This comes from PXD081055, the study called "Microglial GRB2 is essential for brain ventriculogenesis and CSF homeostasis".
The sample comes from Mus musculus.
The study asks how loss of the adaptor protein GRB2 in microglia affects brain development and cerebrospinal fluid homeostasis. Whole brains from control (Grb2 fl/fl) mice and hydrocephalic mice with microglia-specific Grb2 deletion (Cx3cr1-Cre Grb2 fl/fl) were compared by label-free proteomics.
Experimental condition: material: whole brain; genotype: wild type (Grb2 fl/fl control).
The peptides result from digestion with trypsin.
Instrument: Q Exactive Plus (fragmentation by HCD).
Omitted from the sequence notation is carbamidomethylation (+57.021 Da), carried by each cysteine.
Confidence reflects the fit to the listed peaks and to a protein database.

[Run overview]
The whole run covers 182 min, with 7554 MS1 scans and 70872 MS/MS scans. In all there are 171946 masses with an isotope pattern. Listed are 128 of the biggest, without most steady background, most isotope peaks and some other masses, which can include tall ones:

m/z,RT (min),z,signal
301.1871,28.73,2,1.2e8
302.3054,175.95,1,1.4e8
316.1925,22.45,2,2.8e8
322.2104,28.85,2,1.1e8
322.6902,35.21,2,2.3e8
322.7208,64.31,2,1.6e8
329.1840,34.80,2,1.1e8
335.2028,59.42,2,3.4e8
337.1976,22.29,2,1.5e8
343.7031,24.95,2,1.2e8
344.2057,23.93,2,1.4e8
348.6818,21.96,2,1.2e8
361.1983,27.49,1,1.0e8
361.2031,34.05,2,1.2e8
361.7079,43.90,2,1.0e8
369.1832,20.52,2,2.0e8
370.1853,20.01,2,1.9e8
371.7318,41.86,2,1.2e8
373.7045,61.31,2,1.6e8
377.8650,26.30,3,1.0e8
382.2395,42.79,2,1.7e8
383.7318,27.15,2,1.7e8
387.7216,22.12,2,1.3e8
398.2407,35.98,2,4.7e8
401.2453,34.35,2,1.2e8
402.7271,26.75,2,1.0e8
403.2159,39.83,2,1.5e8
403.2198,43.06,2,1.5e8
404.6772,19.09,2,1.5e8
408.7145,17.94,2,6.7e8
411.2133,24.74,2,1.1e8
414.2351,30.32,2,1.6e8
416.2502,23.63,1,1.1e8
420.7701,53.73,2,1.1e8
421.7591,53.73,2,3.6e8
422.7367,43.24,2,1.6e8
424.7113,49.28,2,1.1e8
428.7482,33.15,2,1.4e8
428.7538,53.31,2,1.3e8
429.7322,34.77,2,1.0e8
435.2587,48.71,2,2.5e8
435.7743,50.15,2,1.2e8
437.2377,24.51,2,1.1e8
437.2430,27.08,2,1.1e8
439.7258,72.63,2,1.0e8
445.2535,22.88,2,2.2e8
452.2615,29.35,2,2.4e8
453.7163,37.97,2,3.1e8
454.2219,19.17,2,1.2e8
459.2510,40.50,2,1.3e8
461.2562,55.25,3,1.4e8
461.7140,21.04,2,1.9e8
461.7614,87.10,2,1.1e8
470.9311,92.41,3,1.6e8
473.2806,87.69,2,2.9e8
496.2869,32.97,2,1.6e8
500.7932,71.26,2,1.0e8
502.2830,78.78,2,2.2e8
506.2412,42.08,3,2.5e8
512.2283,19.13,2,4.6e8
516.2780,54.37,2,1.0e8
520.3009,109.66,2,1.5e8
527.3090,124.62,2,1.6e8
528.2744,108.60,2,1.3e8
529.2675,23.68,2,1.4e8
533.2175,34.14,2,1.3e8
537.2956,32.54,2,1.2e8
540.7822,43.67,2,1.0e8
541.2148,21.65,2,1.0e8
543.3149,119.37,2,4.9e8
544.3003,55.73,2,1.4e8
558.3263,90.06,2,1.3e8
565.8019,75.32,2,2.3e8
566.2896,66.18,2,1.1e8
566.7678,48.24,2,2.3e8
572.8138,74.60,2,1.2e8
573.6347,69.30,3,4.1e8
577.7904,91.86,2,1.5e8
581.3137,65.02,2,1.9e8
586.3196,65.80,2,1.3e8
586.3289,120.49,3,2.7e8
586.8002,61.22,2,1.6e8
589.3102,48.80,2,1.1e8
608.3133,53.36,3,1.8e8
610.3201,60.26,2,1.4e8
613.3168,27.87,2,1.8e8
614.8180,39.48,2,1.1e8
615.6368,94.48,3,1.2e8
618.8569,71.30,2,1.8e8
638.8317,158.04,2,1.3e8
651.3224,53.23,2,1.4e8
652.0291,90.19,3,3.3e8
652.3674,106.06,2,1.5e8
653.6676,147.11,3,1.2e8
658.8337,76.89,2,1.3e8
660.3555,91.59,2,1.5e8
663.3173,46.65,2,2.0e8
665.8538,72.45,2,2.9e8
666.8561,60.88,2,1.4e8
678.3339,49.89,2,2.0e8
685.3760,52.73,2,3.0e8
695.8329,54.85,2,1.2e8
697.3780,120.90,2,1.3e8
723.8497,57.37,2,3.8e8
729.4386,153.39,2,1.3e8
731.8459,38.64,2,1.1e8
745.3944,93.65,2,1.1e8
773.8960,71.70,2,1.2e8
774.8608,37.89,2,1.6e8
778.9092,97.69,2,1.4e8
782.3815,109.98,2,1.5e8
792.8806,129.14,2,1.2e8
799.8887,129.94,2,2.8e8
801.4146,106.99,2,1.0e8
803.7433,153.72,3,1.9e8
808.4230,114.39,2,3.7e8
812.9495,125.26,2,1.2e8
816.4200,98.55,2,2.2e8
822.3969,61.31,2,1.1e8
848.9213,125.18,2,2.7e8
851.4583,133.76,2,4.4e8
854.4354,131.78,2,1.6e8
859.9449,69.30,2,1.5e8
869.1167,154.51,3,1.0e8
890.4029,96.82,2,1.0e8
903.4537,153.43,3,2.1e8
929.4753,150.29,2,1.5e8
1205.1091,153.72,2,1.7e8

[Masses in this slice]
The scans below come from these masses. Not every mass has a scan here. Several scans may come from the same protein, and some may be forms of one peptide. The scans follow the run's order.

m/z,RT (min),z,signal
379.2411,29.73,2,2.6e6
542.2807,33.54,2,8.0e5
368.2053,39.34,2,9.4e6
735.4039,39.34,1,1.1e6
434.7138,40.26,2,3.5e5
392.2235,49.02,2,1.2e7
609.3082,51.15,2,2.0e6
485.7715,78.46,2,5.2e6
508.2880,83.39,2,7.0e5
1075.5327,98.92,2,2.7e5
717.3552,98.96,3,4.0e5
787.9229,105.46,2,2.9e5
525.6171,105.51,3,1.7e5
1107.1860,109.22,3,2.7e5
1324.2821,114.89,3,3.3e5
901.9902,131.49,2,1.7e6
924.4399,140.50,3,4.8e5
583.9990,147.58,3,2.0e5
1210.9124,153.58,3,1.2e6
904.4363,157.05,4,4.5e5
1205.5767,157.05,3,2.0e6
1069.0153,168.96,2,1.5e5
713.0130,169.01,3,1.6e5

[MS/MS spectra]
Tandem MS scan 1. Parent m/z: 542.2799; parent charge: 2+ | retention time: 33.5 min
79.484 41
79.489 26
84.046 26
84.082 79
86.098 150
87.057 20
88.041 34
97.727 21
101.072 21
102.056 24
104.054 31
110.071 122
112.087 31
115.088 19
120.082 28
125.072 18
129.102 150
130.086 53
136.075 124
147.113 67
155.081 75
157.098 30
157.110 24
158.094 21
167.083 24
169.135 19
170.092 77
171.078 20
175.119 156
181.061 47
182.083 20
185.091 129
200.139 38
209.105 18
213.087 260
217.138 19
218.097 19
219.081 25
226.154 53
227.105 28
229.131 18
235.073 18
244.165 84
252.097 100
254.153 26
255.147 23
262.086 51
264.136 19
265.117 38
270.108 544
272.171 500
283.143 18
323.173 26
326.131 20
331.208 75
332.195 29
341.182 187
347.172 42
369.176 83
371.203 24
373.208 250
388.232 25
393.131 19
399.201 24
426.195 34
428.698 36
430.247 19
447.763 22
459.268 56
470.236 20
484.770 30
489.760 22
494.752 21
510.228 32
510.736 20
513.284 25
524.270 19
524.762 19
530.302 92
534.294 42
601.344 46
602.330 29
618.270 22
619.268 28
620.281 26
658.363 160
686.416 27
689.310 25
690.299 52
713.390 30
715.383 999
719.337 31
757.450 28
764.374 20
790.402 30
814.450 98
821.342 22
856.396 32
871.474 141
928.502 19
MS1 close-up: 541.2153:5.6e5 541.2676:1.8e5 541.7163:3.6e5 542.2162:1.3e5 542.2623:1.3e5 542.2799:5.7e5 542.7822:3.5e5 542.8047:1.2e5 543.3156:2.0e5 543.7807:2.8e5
Fragment matches: y(1) 175.119, y(4) 388.232, y(5) 459.268, y(6) 530.302, y(7) 601.344, y(8) 658.363, y(9) 715.383, y(10) 814.450, y(11) 871.474, y(12)^2+ 484.770, b(2) 213.087, b(3) 270.108, b(4) 369.176, b(5) 426.195, y(1)-H2O 157.110, y(1)-NH3 158.094, y(2)-NH3 229.131, y(4)-NH3 371.203, b(3)-H2O 252.097, a(1) 88.041, a(2) 185.091, a(4) 341.182, internal GV-CO 129.102, internal PG 155.081, internal GV 157.098, Imm-R-NH3 112.087
Putative peptide: DPGVGGAAAAAAR
Assignment confidence: 0.99

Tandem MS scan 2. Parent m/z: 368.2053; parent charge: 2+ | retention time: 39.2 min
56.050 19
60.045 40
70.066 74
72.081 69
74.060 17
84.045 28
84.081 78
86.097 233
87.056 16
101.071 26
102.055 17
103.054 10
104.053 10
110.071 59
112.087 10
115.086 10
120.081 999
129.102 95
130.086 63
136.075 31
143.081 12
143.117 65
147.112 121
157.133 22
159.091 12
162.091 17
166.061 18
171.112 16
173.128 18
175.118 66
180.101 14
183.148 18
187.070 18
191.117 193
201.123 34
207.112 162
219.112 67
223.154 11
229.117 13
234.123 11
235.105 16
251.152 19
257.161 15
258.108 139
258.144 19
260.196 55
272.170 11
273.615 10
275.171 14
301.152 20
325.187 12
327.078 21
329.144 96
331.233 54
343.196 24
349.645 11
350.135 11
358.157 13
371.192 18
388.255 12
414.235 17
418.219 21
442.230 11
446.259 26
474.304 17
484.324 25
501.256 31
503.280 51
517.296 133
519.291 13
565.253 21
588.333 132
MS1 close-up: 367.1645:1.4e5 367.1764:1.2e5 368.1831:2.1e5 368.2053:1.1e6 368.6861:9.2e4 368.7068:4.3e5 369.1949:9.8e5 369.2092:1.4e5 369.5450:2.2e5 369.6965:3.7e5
Fragment matches: y(1) 147.112, y(2) 260.196, y(3) 331.233, y(4) 446.259, y(5) 517.296, y(6) 588.333, b(2) 219.112, y(1)-H2O 129.102, y(1)-NH3 130.086, a(2) 191.117, internal AA-CO 115.086, internal AA 143.081, internal AD 187.070, internal AAD 258.108, internal AADA 329.144, internal ADAI 371.192, Imm-K-NH3 84.081, Imm-L/I 86.097, Imm-F 120.081
Putative peptide: FAADAIK
Assignment confidence: 0.99

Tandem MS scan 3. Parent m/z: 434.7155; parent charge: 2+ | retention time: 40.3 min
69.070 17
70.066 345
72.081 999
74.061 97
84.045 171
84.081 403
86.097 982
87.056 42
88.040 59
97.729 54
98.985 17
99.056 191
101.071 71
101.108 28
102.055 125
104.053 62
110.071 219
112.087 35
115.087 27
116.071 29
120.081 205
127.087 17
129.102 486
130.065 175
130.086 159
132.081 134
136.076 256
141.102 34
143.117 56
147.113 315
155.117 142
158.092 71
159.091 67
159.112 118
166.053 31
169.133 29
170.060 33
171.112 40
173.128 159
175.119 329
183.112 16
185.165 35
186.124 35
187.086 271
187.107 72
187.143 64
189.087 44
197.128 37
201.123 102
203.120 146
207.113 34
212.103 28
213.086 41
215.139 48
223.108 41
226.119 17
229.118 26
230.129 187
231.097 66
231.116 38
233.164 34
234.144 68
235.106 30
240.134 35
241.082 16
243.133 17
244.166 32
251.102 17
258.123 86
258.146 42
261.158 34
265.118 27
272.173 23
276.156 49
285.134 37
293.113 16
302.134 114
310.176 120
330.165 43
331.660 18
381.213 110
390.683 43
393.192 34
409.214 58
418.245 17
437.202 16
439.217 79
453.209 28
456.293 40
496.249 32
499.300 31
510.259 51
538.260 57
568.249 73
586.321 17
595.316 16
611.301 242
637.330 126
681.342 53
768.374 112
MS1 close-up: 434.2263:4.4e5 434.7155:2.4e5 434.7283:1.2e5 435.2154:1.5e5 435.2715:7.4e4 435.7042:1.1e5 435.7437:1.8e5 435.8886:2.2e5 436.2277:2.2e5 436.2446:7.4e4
Fragment matches: y(1) 147.113, y(2) 310.176, y(3) 381.213, y(4) 510.259, y(5) 611.301, b(2) 258.123, y(1)-H2O 129.102, y(1)-NH3 130.086, y(6)-NH3^2+ 390.683, a(2) 230.129, Imm-T 74.061, Imm-E-H2O 84.045, Imm-K-NH3 84.081, Imm-K 101.108, Imm-E 102.055, Imm-Y 136.076, Imm-W 159.091
Putative peptide: AWTEAYK
Assignment confidence: 0.99

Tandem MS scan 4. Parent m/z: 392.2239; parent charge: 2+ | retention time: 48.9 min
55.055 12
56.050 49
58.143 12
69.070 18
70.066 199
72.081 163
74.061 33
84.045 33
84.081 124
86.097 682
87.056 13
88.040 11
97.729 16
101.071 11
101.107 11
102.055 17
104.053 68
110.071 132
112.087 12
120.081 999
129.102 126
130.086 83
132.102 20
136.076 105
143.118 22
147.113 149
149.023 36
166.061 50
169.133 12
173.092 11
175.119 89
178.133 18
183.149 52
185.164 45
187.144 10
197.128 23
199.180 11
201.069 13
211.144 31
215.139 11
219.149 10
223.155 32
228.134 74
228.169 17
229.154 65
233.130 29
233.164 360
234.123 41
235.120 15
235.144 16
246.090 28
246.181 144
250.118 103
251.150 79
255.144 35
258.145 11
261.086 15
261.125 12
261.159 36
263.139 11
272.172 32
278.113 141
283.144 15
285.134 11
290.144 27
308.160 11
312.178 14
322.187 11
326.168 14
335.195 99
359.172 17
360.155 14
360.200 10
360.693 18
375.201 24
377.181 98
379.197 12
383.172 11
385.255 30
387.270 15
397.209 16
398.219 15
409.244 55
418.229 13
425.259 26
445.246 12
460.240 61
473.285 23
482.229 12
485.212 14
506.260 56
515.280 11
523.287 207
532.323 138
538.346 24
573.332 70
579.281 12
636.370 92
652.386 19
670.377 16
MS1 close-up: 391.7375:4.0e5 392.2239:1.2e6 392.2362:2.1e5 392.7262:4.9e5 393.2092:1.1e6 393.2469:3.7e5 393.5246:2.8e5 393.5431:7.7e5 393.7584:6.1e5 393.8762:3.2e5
Fragment matches: y(1) 147.113, y(4) 375.201, b(4) 409.244, b(6) 523.287, y(1)-H2O 129.102, y(1)-NH3 130.086, b(6)-NH3 506.260, a(1) 84.045, a(2) 197.128, Imm-K-NH3 84.081, Imm-L/I 86.097, Imm-N 87.056, Imm-Q 101.071, Imm-K 101.107
Putative peptide: [-17.0265]-QLIAGGNK
Assignment confidence: 0.55
Runners-up: other (0.45)

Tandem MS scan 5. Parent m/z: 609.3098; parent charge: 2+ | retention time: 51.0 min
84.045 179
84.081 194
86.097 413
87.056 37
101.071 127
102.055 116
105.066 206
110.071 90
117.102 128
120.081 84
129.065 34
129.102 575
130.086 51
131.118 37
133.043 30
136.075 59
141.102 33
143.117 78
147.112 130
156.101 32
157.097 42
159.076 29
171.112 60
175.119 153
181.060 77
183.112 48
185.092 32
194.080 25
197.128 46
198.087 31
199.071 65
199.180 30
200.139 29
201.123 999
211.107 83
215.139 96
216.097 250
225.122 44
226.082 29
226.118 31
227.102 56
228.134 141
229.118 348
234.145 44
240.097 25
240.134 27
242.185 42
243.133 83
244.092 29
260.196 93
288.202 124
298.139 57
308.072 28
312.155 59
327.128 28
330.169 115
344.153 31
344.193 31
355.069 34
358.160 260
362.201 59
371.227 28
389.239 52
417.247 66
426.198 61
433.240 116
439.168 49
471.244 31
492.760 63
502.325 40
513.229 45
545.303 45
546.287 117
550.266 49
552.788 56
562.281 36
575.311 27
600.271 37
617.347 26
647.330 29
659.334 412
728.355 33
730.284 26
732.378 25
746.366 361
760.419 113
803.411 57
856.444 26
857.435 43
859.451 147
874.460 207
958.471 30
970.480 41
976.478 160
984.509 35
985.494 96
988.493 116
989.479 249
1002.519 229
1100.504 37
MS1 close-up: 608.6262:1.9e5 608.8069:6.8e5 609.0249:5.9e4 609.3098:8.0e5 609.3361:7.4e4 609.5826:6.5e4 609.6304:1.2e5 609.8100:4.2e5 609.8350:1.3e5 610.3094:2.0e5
Fragment matches: y(1) 175.119, y(2) 288.202, y(3) 417.247, y(4) 546.287, y(6) 760.419, y(7) 874.460, y(8) 1002.519, b(2) 216.097, b(3) 344.153, y(7)-H2O 856.444, y(7)-NH3 857.435, y(8)-H2O 984.509, y(8)-NH3 985.494, y(8)-H2O^2+ 492.760, b(2)-H2O 198.087, b(2)-NH3 199.071, b(3)-NH3 327.128, Imm-E-H2O 84.045, Imm-L/I 86.097, Imm-N 87.056, Imm-Q 101.071, Imm-E 102.055
Putative peptide: SQQNTLEELR
Assignment confidence: 0.98
Further peaks fit a co-eluting peptide: DIELSPEAQSK/2 at m/z 608.81, with y(1) 147.112, b(2) 229.118, y(2) 234.145, b(3) 358.160, y(3) 362.201, y(4) 433.240, b(4) 471.244, y(5) 562.281, y(6) 659.334, y(7) 746.366, y(8) 859.451, y(9) 988.493

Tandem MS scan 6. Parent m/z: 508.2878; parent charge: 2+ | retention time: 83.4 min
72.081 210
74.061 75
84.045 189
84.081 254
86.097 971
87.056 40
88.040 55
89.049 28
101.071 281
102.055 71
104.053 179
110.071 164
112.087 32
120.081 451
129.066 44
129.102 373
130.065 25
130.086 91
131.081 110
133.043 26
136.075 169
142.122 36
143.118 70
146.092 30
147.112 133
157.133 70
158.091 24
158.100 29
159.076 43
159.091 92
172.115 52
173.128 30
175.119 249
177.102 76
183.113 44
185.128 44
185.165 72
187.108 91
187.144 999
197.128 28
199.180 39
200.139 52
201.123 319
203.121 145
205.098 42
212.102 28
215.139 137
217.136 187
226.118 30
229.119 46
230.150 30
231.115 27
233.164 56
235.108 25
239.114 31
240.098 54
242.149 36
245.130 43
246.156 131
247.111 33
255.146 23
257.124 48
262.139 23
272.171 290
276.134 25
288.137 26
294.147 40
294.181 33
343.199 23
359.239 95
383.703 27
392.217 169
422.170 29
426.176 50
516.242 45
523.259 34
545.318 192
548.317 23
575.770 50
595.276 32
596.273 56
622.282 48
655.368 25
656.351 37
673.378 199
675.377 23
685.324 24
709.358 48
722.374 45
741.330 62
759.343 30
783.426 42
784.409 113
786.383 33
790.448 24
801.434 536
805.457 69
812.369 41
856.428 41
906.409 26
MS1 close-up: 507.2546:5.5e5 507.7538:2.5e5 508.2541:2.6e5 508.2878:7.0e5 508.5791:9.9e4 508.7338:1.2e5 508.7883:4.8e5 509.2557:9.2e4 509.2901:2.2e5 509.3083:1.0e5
Fragment matches: y(1) 175.119, y(2) 246.156, y(3) 359.239, y(4) 545.318, y(5) 673.378, y(6) 801.434, b(2) 215.139, b(3) 343.199, y(1)-NH3 158.091, y(5)-NH3 656.351, y(6)-NH3 784.409, b(2)-H2O 197.128, a(1) 74.061, a(2) 187.144, Imm-Q-NH3 84.045, Imm-L/I 86.097, Imm-Q 101.071, Imm-R-NH3 112.087, Imm-W 159.091
Putative peptide: TIQQWLAR
Assignment confidence: 0.99

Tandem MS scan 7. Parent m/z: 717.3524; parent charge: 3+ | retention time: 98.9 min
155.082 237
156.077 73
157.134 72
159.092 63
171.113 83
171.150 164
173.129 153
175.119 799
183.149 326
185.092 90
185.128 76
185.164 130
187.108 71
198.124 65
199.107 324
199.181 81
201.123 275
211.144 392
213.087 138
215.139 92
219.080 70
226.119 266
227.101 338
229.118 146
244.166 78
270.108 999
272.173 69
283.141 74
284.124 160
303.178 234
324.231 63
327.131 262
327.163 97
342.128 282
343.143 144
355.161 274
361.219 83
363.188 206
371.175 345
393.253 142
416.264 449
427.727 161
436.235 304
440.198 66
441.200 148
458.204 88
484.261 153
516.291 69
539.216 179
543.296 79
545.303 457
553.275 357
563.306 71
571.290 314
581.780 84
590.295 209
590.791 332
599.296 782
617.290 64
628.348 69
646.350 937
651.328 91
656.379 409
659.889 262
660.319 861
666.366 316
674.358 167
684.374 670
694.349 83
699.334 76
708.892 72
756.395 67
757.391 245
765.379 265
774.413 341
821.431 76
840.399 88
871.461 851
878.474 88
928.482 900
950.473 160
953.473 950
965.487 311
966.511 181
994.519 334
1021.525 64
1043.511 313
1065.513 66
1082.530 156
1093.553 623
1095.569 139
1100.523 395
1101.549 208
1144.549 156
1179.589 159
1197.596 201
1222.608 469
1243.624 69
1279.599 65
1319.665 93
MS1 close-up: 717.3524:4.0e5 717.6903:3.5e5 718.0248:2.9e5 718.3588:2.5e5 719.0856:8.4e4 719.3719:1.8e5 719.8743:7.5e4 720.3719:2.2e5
Fragment matches: y(1) 175.119, y(2) 303.178, y(3) 416.264, y(4) 545.303, y(5) 646.350, y(6) 774.413, y(7) 871.461, y(7)^2+ 436.235, y(8) 928.482, y(9) 1043.511, y(10) 1100.523, y(11)^2+ 599.296, b(2) 211.144, b(3) 324.231, b(4) 484.261, b(5) 571.290, b(6) 684.374, b(9) 953.473, b(13) 1279.599, y(6)-H2O 756.395, y(10)-H2O 1082.530, y(11)-H2O^2+ 590.295, b(5)-H2O 553.275, b(6)-H2O 666.366, a(2) 183.149, a(5) 543.296, a(6) 656.379, internal PG 155.082, internal SL-CO 173.129, internal DP-CO 185.092, internal PQ-CO 198.124, internal SL 201.123, internal DP 213.087, internal PQ 226.119, internal PGD 270.108, internal GPQ 283.141, internal GDPG 327.131, internal PQT 327.163, internal PLC 371.175, internal PLCS 458.204
Putative peptide: LPLCSLPGDPGDGPQTELQR
Assignment confidence: 0.90

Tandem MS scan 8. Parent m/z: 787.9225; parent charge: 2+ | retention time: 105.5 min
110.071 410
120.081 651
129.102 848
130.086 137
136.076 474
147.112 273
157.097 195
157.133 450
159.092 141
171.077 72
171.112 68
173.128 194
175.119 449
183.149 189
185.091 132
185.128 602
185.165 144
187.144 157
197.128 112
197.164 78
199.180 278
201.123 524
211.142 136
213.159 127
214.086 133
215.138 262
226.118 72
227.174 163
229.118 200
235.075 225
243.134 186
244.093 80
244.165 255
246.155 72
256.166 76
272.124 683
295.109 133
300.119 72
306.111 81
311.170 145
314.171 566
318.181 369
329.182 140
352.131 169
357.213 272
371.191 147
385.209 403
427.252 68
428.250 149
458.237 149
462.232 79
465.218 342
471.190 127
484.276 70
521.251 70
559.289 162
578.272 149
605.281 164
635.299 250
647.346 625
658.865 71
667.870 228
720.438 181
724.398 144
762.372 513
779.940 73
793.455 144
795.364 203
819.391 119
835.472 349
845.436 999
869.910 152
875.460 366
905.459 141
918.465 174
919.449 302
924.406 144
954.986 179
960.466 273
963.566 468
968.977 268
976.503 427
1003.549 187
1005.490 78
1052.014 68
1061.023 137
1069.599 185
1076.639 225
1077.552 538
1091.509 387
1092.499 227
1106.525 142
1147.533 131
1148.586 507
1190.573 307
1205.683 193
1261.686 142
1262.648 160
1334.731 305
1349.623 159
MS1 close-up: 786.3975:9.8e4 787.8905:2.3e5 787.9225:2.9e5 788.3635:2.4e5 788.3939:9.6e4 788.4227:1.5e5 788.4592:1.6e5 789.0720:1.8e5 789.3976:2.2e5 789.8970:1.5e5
Fragment matches: y(1) 175.119, y(6) 647.346, y(7) 762.372, y(8) 875.460, y(9) 976.503, y(10) 1077.552, y(11) 1148.586, y(12) 1261.686, b(2) 185.128, b(3) 314.171, b(4) 427.252, a(2) 157.133, internal LTN-H2O 311.170, internal LTN 329.182
Putative peptide: AIELATTLDGSLTNR
Assignment confidence: 0.99
Further peaks fit a co-eluting peptide: GVDIVMDPLGGSDTAK/2 at m/z 787.89, with y(1) 147.112, b(2) 157.097, b(3) 272.124, b(4) 385.209, b(5) 484.276, y(7) 635.299, y(9) 845.436, y(10) 960.466, y(11) 1091.509, y(12) 1190.573

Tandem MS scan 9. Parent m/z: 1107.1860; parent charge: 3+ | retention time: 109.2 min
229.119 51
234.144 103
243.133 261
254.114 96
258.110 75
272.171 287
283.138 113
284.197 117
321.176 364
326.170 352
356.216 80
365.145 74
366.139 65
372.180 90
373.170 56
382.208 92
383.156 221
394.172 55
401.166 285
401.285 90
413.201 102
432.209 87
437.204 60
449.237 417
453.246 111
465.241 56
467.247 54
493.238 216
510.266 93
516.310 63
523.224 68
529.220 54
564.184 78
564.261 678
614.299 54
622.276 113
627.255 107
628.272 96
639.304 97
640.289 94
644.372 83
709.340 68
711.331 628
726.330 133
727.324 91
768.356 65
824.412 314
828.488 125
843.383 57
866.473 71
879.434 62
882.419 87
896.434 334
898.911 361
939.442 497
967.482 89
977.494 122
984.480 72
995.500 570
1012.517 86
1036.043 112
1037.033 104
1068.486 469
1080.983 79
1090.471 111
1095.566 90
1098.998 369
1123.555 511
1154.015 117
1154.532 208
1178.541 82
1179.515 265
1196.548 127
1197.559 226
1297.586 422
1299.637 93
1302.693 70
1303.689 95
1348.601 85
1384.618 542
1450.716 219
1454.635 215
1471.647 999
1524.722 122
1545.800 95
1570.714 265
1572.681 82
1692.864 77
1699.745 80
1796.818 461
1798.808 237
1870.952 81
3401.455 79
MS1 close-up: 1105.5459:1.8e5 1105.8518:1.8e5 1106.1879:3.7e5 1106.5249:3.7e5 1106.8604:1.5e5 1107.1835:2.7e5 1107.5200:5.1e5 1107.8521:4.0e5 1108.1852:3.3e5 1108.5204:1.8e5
Fragment matches: y(2) 234.144, y(3) 321.176, y(4) 449.237, y(5) 564.261, y(6) 711.331, y(7) 824.412, y(8) 939.442, y(9) 1068.486, y(10) 1196.548, y(11) 1297.586, y(12) 1384.618, y(13) 1471.647, y(14) 1570.714, y(15) 1699.745, y(16) 1796.818, y(16)^2+ 898.911, y(20)^2+ 1098.998, b(2) 243.133, b(3) 356.216, b(5) 614.299, b(8) 896.434, b(9) 995.500, b(10) 1123.555, y(4)-NH3 432.209, y(10)-H2O 1178.541, y(10)-NH3 1179.515, y(11)-H2O^2+ 640.289, y(13)-NH3 1454.635, y(13)-H2O^2+ 727.324, y(20)-NH3^2+ 1090.471, y(21)-H2O^2+ 1154.015, b(4)-H2O 467.247, b(9)-H2O 977.494, a(10) 1095.566, internal EV 229.119, internal QE 258.110, internal GPQ 283.138, internal PEV 326.170, internal GPQV 382.208, internal PSSE 401.166, internal PEVS 413.201, internal PQVQ 453.246
Putative peptide: ELLEEGPQVQPSSEPEVSSTQEDLFDQSSK
Assignment confidence: 0.99

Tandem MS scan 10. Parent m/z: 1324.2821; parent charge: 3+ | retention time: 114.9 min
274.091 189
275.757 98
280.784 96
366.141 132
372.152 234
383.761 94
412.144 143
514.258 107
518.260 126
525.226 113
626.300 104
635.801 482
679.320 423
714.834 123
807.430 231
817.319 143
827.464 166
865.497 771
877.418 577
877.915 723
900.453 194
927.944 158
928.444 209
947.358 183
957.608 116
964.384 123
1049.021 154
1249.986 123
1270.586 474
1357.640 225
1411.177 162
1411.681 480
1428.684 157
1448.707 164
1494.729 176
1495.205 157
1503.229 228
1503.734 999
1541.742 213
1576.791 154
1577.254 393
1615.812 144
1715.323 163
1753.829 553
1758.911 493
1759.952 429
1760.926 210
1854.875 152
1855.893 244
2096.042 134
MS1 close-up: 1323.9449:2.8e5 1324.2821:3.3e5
Fragment matches: y(5) 518.260, y(8) 900.453, y(12) 1270.586, y(12)^2+ 635.801, y(13) 1357.640, y(13)^2+ 679.320, y(14) 1428.684, y(14)^2+ 714.834, y(15) 1541.742, y(17) 1753.829, y(17)^2+ 877.418, y(18) 1854.875, y(18)^2+ 927.944, y(20) 2096.042, y(27)^2+ 1411.177, y(29)^2+ 1503.229, y(30)^2+ 1576.791, b(3) 372.152, b(7) 817.319, b(8) 964.384, y(29)-NH3^2+ 1494.729, b(4)-NH3 412.144, b(5)-NH3 525.226, b(8)-NH3 947.358, y(17)^2+ 13C 877.915, y(18)^2+ 13C 928.444, y(27)^2+ 13C 1411.681, y(29)^2+ 13C 1503.734, y(18) 13C 1855.893
Putative peptide: NQEGLCDFPSPENSQGILQTPDIASPSADRPEGEGQK at M+2
Assignment confidence: 0.60
Runners-up: NQEGLCDFPSPEN[+0.9840]SQGILQTPDIASPSADRPEGEGQK at M+1 (0.15); NQEGLCDFPSPENSQGILQ[+0.9840]TPDIASPSADRPEGEGQK at M+1 (0.10); other (0.15)

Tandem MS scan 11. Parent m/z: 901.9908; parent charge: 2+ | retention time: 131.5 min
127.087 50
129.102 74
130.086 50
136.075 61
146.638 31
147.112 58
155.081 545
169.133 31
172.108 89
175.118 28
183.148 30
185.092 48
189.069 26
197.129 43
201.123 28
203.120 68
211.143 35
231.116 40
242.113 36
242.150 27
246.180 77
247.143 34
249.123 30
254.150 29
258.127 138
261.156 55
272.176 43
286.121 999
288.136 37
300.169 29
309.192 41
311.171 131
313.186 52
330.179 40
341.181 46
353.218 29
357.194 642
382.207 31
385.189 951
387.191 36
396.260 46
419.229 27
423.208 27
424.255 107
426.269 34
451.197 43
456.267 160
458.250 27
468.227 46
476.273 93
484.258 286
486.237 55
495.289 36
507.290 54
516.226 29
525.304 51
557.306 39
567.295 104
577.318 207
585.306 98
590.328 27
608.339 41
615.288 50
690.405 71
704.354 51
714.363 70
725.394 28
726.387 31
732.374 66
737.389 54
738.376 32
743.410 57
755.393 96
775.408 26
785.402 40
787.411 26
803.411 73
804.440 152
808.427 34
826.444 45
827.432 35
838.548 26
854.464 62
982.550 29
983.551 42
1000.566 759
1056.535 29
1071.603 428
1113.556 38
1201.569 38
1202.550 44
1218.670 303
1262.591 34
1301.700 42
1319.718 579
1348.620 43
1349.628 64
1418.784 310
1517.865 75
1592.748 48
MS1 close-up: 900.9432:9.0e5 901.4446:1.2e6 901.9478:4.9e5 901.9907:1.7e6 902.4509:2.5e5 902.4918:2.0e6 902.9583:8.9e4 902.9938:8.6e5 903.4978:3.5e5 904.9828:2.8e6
Fragment matches: y(1) 147.112, y(2) 246.180, y(4) 476.273, y(5) 577.318, y(6) 690.405, y(7) 804.440, y(9) 1000.566, y(10) 1071.603, y(11) 1218.670, y(12) 1319.718, y(13) 1418.784, y(14) 1517.865, b(2) 155.081, b(3) 286.121, b(4) 385.189, b(5) 484.258, b(6) 585.306, b(7) 732.374, b(8) 803.411, y(1)-H2O 129.102, y(1)-NH3 130.086, y(7)-NH3 787.411, y(9)-H2O 982.550, y(12)-H2O 1301.700, b(6)-H2O 567.295, b(7)-H2O 714.363, b(8)-H2O 785.402, a(2) 127.087, a(3) 258.127, a(4) 357.194, a(5) 456.267, internal PV-CO 169.133, internal GM 189.069, internal PV 197.129, internal VT 201.123, internal MV-CO 203.120, internal MV 231.116, internal TF 249.123, internal GMV 288.136, internal PVN 311.171, internal APVN 382.207, internal VTFA 419.229, internal PVNI 424.255, internal PVNIT 525.304
Putative peptide: PGMVVTFAPVNITTEVK
Assignment confidence: 0.99

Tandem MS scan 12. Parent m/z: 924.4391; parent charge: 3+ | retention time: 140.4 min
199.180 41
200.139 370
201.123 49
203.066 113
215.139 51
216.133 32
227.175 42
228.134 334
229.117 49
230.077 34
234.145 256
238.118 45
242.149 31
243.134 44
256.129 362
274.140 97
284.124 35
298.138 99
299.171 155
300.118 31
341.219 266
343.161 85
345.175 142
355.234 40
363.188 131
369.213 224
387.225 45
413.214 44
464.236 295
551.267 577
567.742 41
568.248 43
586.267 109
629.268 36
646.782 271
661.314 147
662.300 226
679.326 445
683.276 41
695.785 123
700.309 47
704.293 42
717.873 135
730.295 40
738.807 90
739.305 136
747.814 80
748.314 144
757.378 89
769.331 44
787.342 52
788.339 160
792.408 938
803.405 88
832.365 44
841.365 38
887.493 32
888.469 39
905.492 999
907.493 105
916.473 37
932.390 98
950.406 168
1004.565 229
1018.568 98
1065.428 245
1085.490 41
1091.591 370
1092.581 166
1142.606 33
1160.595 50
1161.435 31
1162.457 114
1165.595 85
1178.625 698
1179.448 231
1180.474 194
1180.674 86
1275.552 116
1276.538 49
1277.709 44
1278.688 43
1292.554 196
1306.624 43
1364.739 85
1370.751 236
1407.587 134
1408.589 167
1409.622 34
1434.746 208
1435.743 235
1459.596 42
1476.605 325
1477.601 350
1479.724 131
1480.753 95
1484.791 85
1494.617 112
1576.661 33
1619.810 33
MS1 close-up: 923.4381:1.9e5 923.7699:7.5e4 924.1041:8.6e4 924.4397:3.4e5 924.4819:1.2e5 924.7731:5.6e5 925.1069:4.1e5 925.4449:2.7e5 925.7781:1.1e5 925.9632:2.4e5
Fragment matches: y(2) 234.145, y(3) 363.188, y(4) 464.236, y(5) 551.267, y(6) 679.326, y(7) 792.408, y(8) 905.492, y(9) 1004.565, y(10) 1091.591, y(11) 1178.625, y(12) 1277.709, y(13) 1364.739, b(3) 256.129, b(4) 369.213, b(6) 586.267, b(7) 700.309, b(8) 787.342, b(9) 950.406, b(10) 1065.428, b(12) 1292.554, b(13) 1407.587, b(14) 1494.617, y(2)-H2O 216.133, y(3)-H2O 345.175, y(6)-H2O 661.314, y(6)-NH3 662.300, y(8)-H2O 887.493, y(8)-NH3 888.469, b(3)-H2O 238.118, b(6)-H2O 568.248, b(7)-NH3 683.276, b(8)-H2O 769.331, b(9)-H2O 932.390, b(11)-NH3 1162.457, b(14)-H2O 1476.605, b(14)-NH3 1477.601, b(15)-NH3 1576.661, a(3) 228.134, a(4) 341.219, internal LL-CO 199.180, internal LD-CO 201.123, internal DS 203.066, internal LL 227.175, internal LD 229.117, internal DN 230.077, internal LQ 242.149, internal SVS 274.140, internal DNL 343.161, internal LLQ 355.234, internal SSVL 387.225, internal PLGCNS 629.268, b(13) 13C 1408.589
Putative peptide: TGPLGCNSYDNLDSVSSVLLQSTESK
Assignment confidence: 0.99
Further peaks fit a co-eluting peptide: NIANPTAM[+15.9949]LLSATNMLR/2 at m/z 923.98, with b(3) 299.171, b(4) 413.214, y(9) 1018.568, y(13) 1434.746

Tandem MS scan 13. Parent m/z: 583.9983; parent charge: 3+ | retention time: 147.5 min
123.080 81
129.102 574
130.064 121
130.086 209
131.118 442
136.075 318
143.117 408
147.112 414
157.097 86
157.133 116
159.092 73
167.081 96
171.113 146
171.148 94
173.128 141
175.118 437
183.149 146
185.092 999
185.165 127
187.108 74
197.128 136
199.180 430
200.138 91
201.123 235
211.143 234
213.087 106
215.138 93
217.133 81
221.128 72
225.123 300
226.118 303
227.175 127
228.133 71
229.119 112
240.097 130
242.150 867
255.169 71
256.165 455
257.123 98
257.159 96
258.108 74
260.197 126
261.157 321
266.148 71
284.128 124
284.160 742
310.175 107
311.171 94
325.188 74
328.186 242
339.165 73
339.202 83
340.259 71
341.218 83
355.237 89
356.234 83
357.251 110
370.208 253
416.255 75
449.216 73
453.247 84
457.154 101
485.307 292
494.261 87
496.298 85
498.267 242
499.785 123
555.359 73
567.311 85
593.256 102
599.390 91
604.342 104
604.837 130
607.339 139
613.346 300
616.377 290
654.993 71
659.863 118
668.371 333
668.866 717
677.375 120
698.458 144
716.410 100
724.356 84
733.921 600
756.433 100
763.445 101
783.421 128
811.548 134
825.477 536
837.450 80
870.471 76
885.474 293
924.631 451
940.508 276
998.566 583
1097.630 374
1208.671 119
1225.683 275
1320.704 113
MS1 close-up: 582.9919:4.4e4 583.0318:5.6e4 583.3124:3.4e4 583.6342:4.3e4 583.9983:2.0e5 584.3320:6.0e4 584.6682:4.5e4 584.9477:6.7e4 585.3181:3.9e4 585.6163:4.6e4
Fragment matches: y(1) 147.112, y(2) 261.157, y(6) 756.433, y(7) 885.474, y(8) 998.566, y(8)^2+ 499.785, y(9) 1097.630, y(10) 1225.683, y(10)^2+ 613.346, y(11)^2+ 677.375, y(12)^2+ 733.921, b(2) 185.092, b(3) 284.160, y(1)-H2O 129.102, y(1)-NH3 130.086, y(6)-NH3^2+ 370.208, y(10)-NH3 1208.671, y(10)-H2O^2+ 604.342, y(10)-NH3^2+ 604.837, y(11)-H2O^2+ 668.371, y(11)-NH3^2+ 668.866, b(2)-H2O 167.081, b(3)-H2O 266.148, b(10)-NH3^2+ 567.311, a(2) 157.097, a(3) 256.165, internal VLQ 341.218
Putative peptide: [+42.0106]-AAVLQQVLERPELNK
Assignment confidence: 0.99

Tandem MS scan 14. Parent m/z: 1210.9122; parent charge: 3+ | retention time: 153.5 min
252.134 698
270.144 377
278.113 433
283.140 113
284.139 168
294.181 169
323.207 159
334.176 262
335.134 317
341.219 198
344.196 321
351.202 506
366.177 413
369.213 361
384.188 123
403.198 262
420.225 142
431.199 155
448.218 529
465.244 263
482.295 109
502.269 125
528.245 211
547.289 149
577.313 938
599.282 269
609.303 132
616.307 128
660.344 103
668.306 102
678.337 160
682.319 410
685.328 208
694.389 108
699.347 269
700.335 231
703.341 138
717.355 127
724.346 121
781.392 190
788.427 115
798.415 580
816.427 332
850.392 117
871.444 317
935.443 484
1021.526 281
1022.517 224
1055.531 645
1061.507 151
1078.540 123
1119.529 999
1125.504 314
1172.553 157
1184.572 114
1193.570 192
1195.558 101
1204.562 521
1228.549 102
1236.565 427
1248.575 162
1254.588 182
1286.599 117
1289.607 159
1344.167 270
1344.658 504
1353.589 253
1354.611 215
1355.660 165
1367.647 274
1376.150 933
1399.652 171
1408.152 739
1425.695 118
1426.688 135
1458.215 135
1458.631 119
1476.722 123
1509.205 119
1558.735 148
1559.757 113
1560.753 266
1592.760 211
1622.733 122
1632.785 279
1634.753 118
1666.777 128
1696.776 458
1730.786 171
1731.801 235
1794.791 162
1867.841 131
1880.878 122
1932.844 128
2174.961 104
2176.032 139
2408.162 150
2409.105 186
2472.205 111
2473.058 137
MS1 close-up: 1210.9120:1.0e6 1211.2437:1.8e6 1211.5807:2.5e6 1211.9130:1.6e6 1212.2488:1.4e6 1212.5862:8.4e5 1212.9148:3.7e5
Fragment matches: y(2) 294.181, y(4) 577.313, y(5) 724.346, y(7) 935.443, y(9) 1119.529, y(10) 1248.575, y(13) 1622.733, y(15) 1794.791, y(18) 2174.961, y(21)^2+ 1236.565, y(24)^2+ 1408.152, b(3) 334.176, b(4) 448.218, b(6) 616.307, b(7) 717.355, b(8) 816.427, y(7)-CH4SO 871.444, y(9)-CH4SO 1055.531, y(10)-CH4SO 1184.572, y(13)-CH4SO 1558.735, y(15)-CH4SO 1730.786, y(16)-CH4SO 1867.841, y(21)-CH4SO^2+ 1204.562, y(24)-CH4SO^2+ 1376.150, y(24)-NH3^2+ 1399.652, b(5)-NH3 528.245, b(6)-NH3 599.282, b(7)-H2O 699.347, b(7)-NH3 700.335, b(8)-H2O 798.415, a(4) 420.225, a(8) 788.427, internal PAT-H2O 252.134, internal PAT 270.144, internal NPA 283.140, internal GYN 335.134, internal VPF 344.196, internal PATV 369.213, internal NPAT 384.188, internal PISGWH 678.337, y(15)-CH4SO 13C 1731.801
Putative peptide: IGYNPATVPFVPISGWHGDNM[+15.9949]LEPSPNM[+15.9949]PWFK
Assignment confidence: 0.99

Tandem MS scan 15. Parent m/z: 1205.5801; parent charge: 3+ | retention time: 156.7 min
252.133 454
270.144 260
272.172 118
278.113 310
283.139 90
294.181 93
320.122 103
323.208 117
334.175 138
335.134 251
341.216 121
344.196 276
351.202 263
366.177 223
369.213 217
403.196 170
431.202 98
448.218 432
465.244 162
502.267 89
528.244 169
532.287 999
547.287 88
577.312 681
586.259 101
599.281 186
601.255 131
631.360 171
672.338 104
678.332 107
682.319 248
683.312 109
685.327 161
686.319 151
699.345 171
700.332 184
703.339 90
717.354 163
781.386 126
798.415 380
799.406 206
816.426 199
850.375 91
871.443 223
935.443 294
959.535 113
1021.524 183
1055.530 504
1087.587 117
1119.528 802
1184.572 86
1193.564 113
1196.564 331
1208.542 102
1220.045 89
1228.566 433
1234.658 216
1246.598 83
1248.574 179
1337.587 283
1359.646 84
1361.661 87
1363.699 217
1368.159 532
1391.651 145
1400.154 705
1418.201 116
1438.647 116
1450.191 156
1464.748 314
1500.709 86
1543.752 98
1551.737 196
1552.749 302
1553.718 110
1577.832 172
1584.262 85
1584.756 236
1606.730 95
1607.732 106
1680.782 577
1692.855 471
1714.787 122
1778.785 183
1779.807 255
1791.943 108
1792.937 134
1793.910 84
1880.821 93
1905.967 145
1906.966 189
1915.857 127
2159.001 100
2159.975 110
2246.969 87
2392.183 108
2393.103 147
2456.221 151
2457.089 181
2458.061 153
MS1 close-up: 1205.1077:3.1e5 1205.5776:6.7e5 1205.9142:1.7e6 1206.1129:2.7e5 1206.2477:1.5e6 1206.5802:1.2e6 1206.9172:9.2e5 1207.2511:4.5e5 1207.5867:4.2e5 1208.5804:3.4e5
Compared with scan 14, the neutral mass is about 16.00 Da lighter. Recurring here: scan 14's b(4), b(7), b(8), y(2), y(4), y(7), y(9) and y(10). Shifted by that mass, divided by the ion's charge: scan 14's y(13) to 1606.730, y(15) to 1778.785, y(21)^2+ to 1228.566, y(24)^2+ to 1400.154.
Fragment matches: y(2) 294.181, y(4) 577.312, y(7) 935.443, y(9) 1119.528, y(10) 1248.574, y(11) 1361.661, y(13) 1606.730, y(15) 1778.785, y(16) 1915.857, y(21)^2+ 1228.566, y(24)^2+ 1400.154, y(28)^2+ 1584.262, b(3) 334.175, b(4) 448.218, b(7) 717.354, b(8) 816.426, y(7)-CH4SO 871.443, y(9)-CH4SO 1055.530, y(10)-CH4SO 1184.572, y(15)-CH4SO 1714.787, y(21)-CH4SO^2+ 1196.564, y(21)-NH3^2+ 1220.045, y(24)-CH4SO^2+ 1368.159, y(24)-NH3^2+ 1391.651, b(5)-NH3 528.244, b(6)-NH3 599.281, b(7)-H2O 699.345, b(7)-NH3 700.332, b(8)-H2O 798.415, b(8)-NH3 799.406, internal PAT-H2O 252.133, internal PAT 270.144, internal NPA 283.139, internal GYN 335.134, internal VPF 344.196, internal PATV 369.213, internal PISGWH 678.332, y(28)^2+ 13C 1584.756, y(13) 13C 1607.732
Putative peptide: IGYNPATVPFVPISGWHGDNMLEPSPNM[+15.9949]PWFK
Assignment confidence: 0.90
Further peaks fit a co-eluting peptide: FDGALNVDLTEFQTNLVPYPR/2 at m/z 1205.11, with y(2) 272.172, b(3) 320.122, y(4) 532.287, y(5) 631.360, y(8) 959.535, y(9) 1087.587, y(10) 1234.658, y(11) 1363.699, y(12) 1464.748, b(14) 1551.737, y(13) 1577.832, y(14) 1692.855, y(16) 1905.967

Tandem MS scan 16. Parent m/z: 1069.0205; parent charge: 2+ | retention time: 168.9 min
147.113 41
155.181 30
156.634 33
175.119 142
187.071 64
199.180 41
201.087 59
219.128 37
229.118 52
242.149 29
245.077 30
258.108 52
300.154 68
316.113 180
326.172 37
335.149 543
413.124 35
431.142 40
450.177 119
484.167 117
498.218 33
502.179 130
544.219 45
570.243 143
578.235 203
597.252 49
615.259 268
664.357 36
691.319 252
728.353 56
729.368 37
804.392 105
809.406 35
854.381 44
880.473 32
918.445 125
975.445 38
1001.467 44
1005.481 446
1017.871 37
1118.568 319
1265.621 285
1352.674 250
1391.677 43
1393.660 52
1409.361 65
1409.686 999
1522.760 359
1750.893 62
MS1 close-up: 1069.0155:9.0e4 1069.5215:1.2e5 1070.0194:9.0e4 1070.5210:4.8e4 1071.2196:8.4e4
Fragment matches: y(1) 175.119, y(2) 335.149, y(3) 450.177, y(4) 578.235, y(5) 691.319, y(6) 804.392, y(7) 918.445, y(8) 1005.481, y(9) 1118.568, y(10) 1265.621, y(11) 1352.674, y(12) 1409.686, y(13) 1522.760, y(15) 1750.893, b(2) 187.071, b(3) 258.108, b(5) 502.179, b(6) 615.259, b(7) 728.353, y(12)-H2O 1391.677, b(5)-H2O 484.167, b(6)-H2O 597.252, b(9)-H2O 854.381, b(10)-H2O 1001.467, internal AE 201.087, internal DL 229.118, internal LQ 242.149, internal ED 245.077, internal DAE 316.113, internal DAED 431.142
Putative peptide: ADAEDLLGSFLSNILQDCR
Assignment confidence: 0.99

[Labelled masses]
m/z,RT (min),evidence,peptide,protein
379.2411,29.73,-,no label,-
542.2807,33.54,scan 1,DPGVGGAAAAAAR,Nlgn4l
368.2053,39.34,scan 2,FAADAIK,Taldo1
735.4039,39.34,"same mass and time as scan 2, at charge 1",FAADAIK,Taldo1
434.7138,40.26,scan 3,AWTEAYK,Brinp1
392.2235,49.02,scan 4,[-17.0265]-QLIAGGNK (uncertain),"Pgm2, if the peptide is right"
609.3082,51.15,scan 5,SQQNTLEELR,Gprin3
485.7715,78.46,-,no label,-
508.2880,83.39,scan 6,TIQQWLAR,Brinp1
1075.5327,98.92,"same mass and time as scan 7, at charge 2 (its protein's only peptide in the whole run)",LPLCSLPGDPGDGPQTELQR,Atxn7l3b (rests on one peptide)
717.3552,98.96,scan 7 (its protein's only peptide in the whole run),LPLCSLPGDPGDGPQTELQR,Atxn7l3b (rests on one peptide)
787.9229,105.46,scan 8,AIELATTLDGSLTNR,Naa15
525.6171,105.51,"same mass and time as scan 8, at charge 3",AIELATTLDGSLTNR,Naa15
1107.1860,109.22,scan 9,ELLEEGPQVQPSSEPEVSSTQEDLFDQSSK,Tp53bp1
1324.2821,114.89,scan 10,NQEGLCDFPSPENSQGILQTPDIASPSADRPEGEGQK at M+2 (uncertain),Gprin3
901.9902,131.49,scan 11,PGMVVTFAPVNITTEVK,Eef1a2
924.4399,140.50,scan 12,TGPLGCNSYDNLDSVSSVLLQSTESK,Brinp1
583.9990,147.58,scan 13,[+42.0106]-AAVLQQVLERPELNK,Tpr
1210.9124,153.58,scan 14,IGYNPATVPFVPISGWHGDNM[+15.9949]LEPSPNM[+15.9949]PWFK,Eef1a2
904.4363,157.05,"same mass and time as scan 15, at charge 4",IGYNPATVPFVPISGWHGDNMLEPSPNM[+15.9949]PWFK,Eef1a2
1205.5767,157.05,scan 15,IGYNPATVPFVPISGWHGDNMLEPSPNM[+15.9949]PWFK,Eef1a2
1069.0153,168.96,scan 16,ADAEDLLGSFLSNILQDCR,Mms19
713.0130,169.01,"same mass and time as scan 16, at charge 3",ADAEDLLGSFLSNILQDCR,Mms19

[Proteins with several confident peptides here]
- Scans 3, 6 and 12: 3 peptides of BMP/retinoic acid-inducible neural-specific protein 1 (Brinp1, Q920P3). These scans cover residues 199-224, 296-302 and 383-390 of its 760 residues.
- Scans 5 and 10: 2 peptides of G protein-regulated inducer of neurite outgrowth 3 (Gprin3, Q8BWS5). These scans cover residues 181-217 and 577-586 of its 763 residues.
- Scans 11, 14 and 15: 2 peptides of Elongation factor 1-alpha 2 (Eef1a2, P62631). These scans cover residues 181-212 and 274-290 of its 463 residues.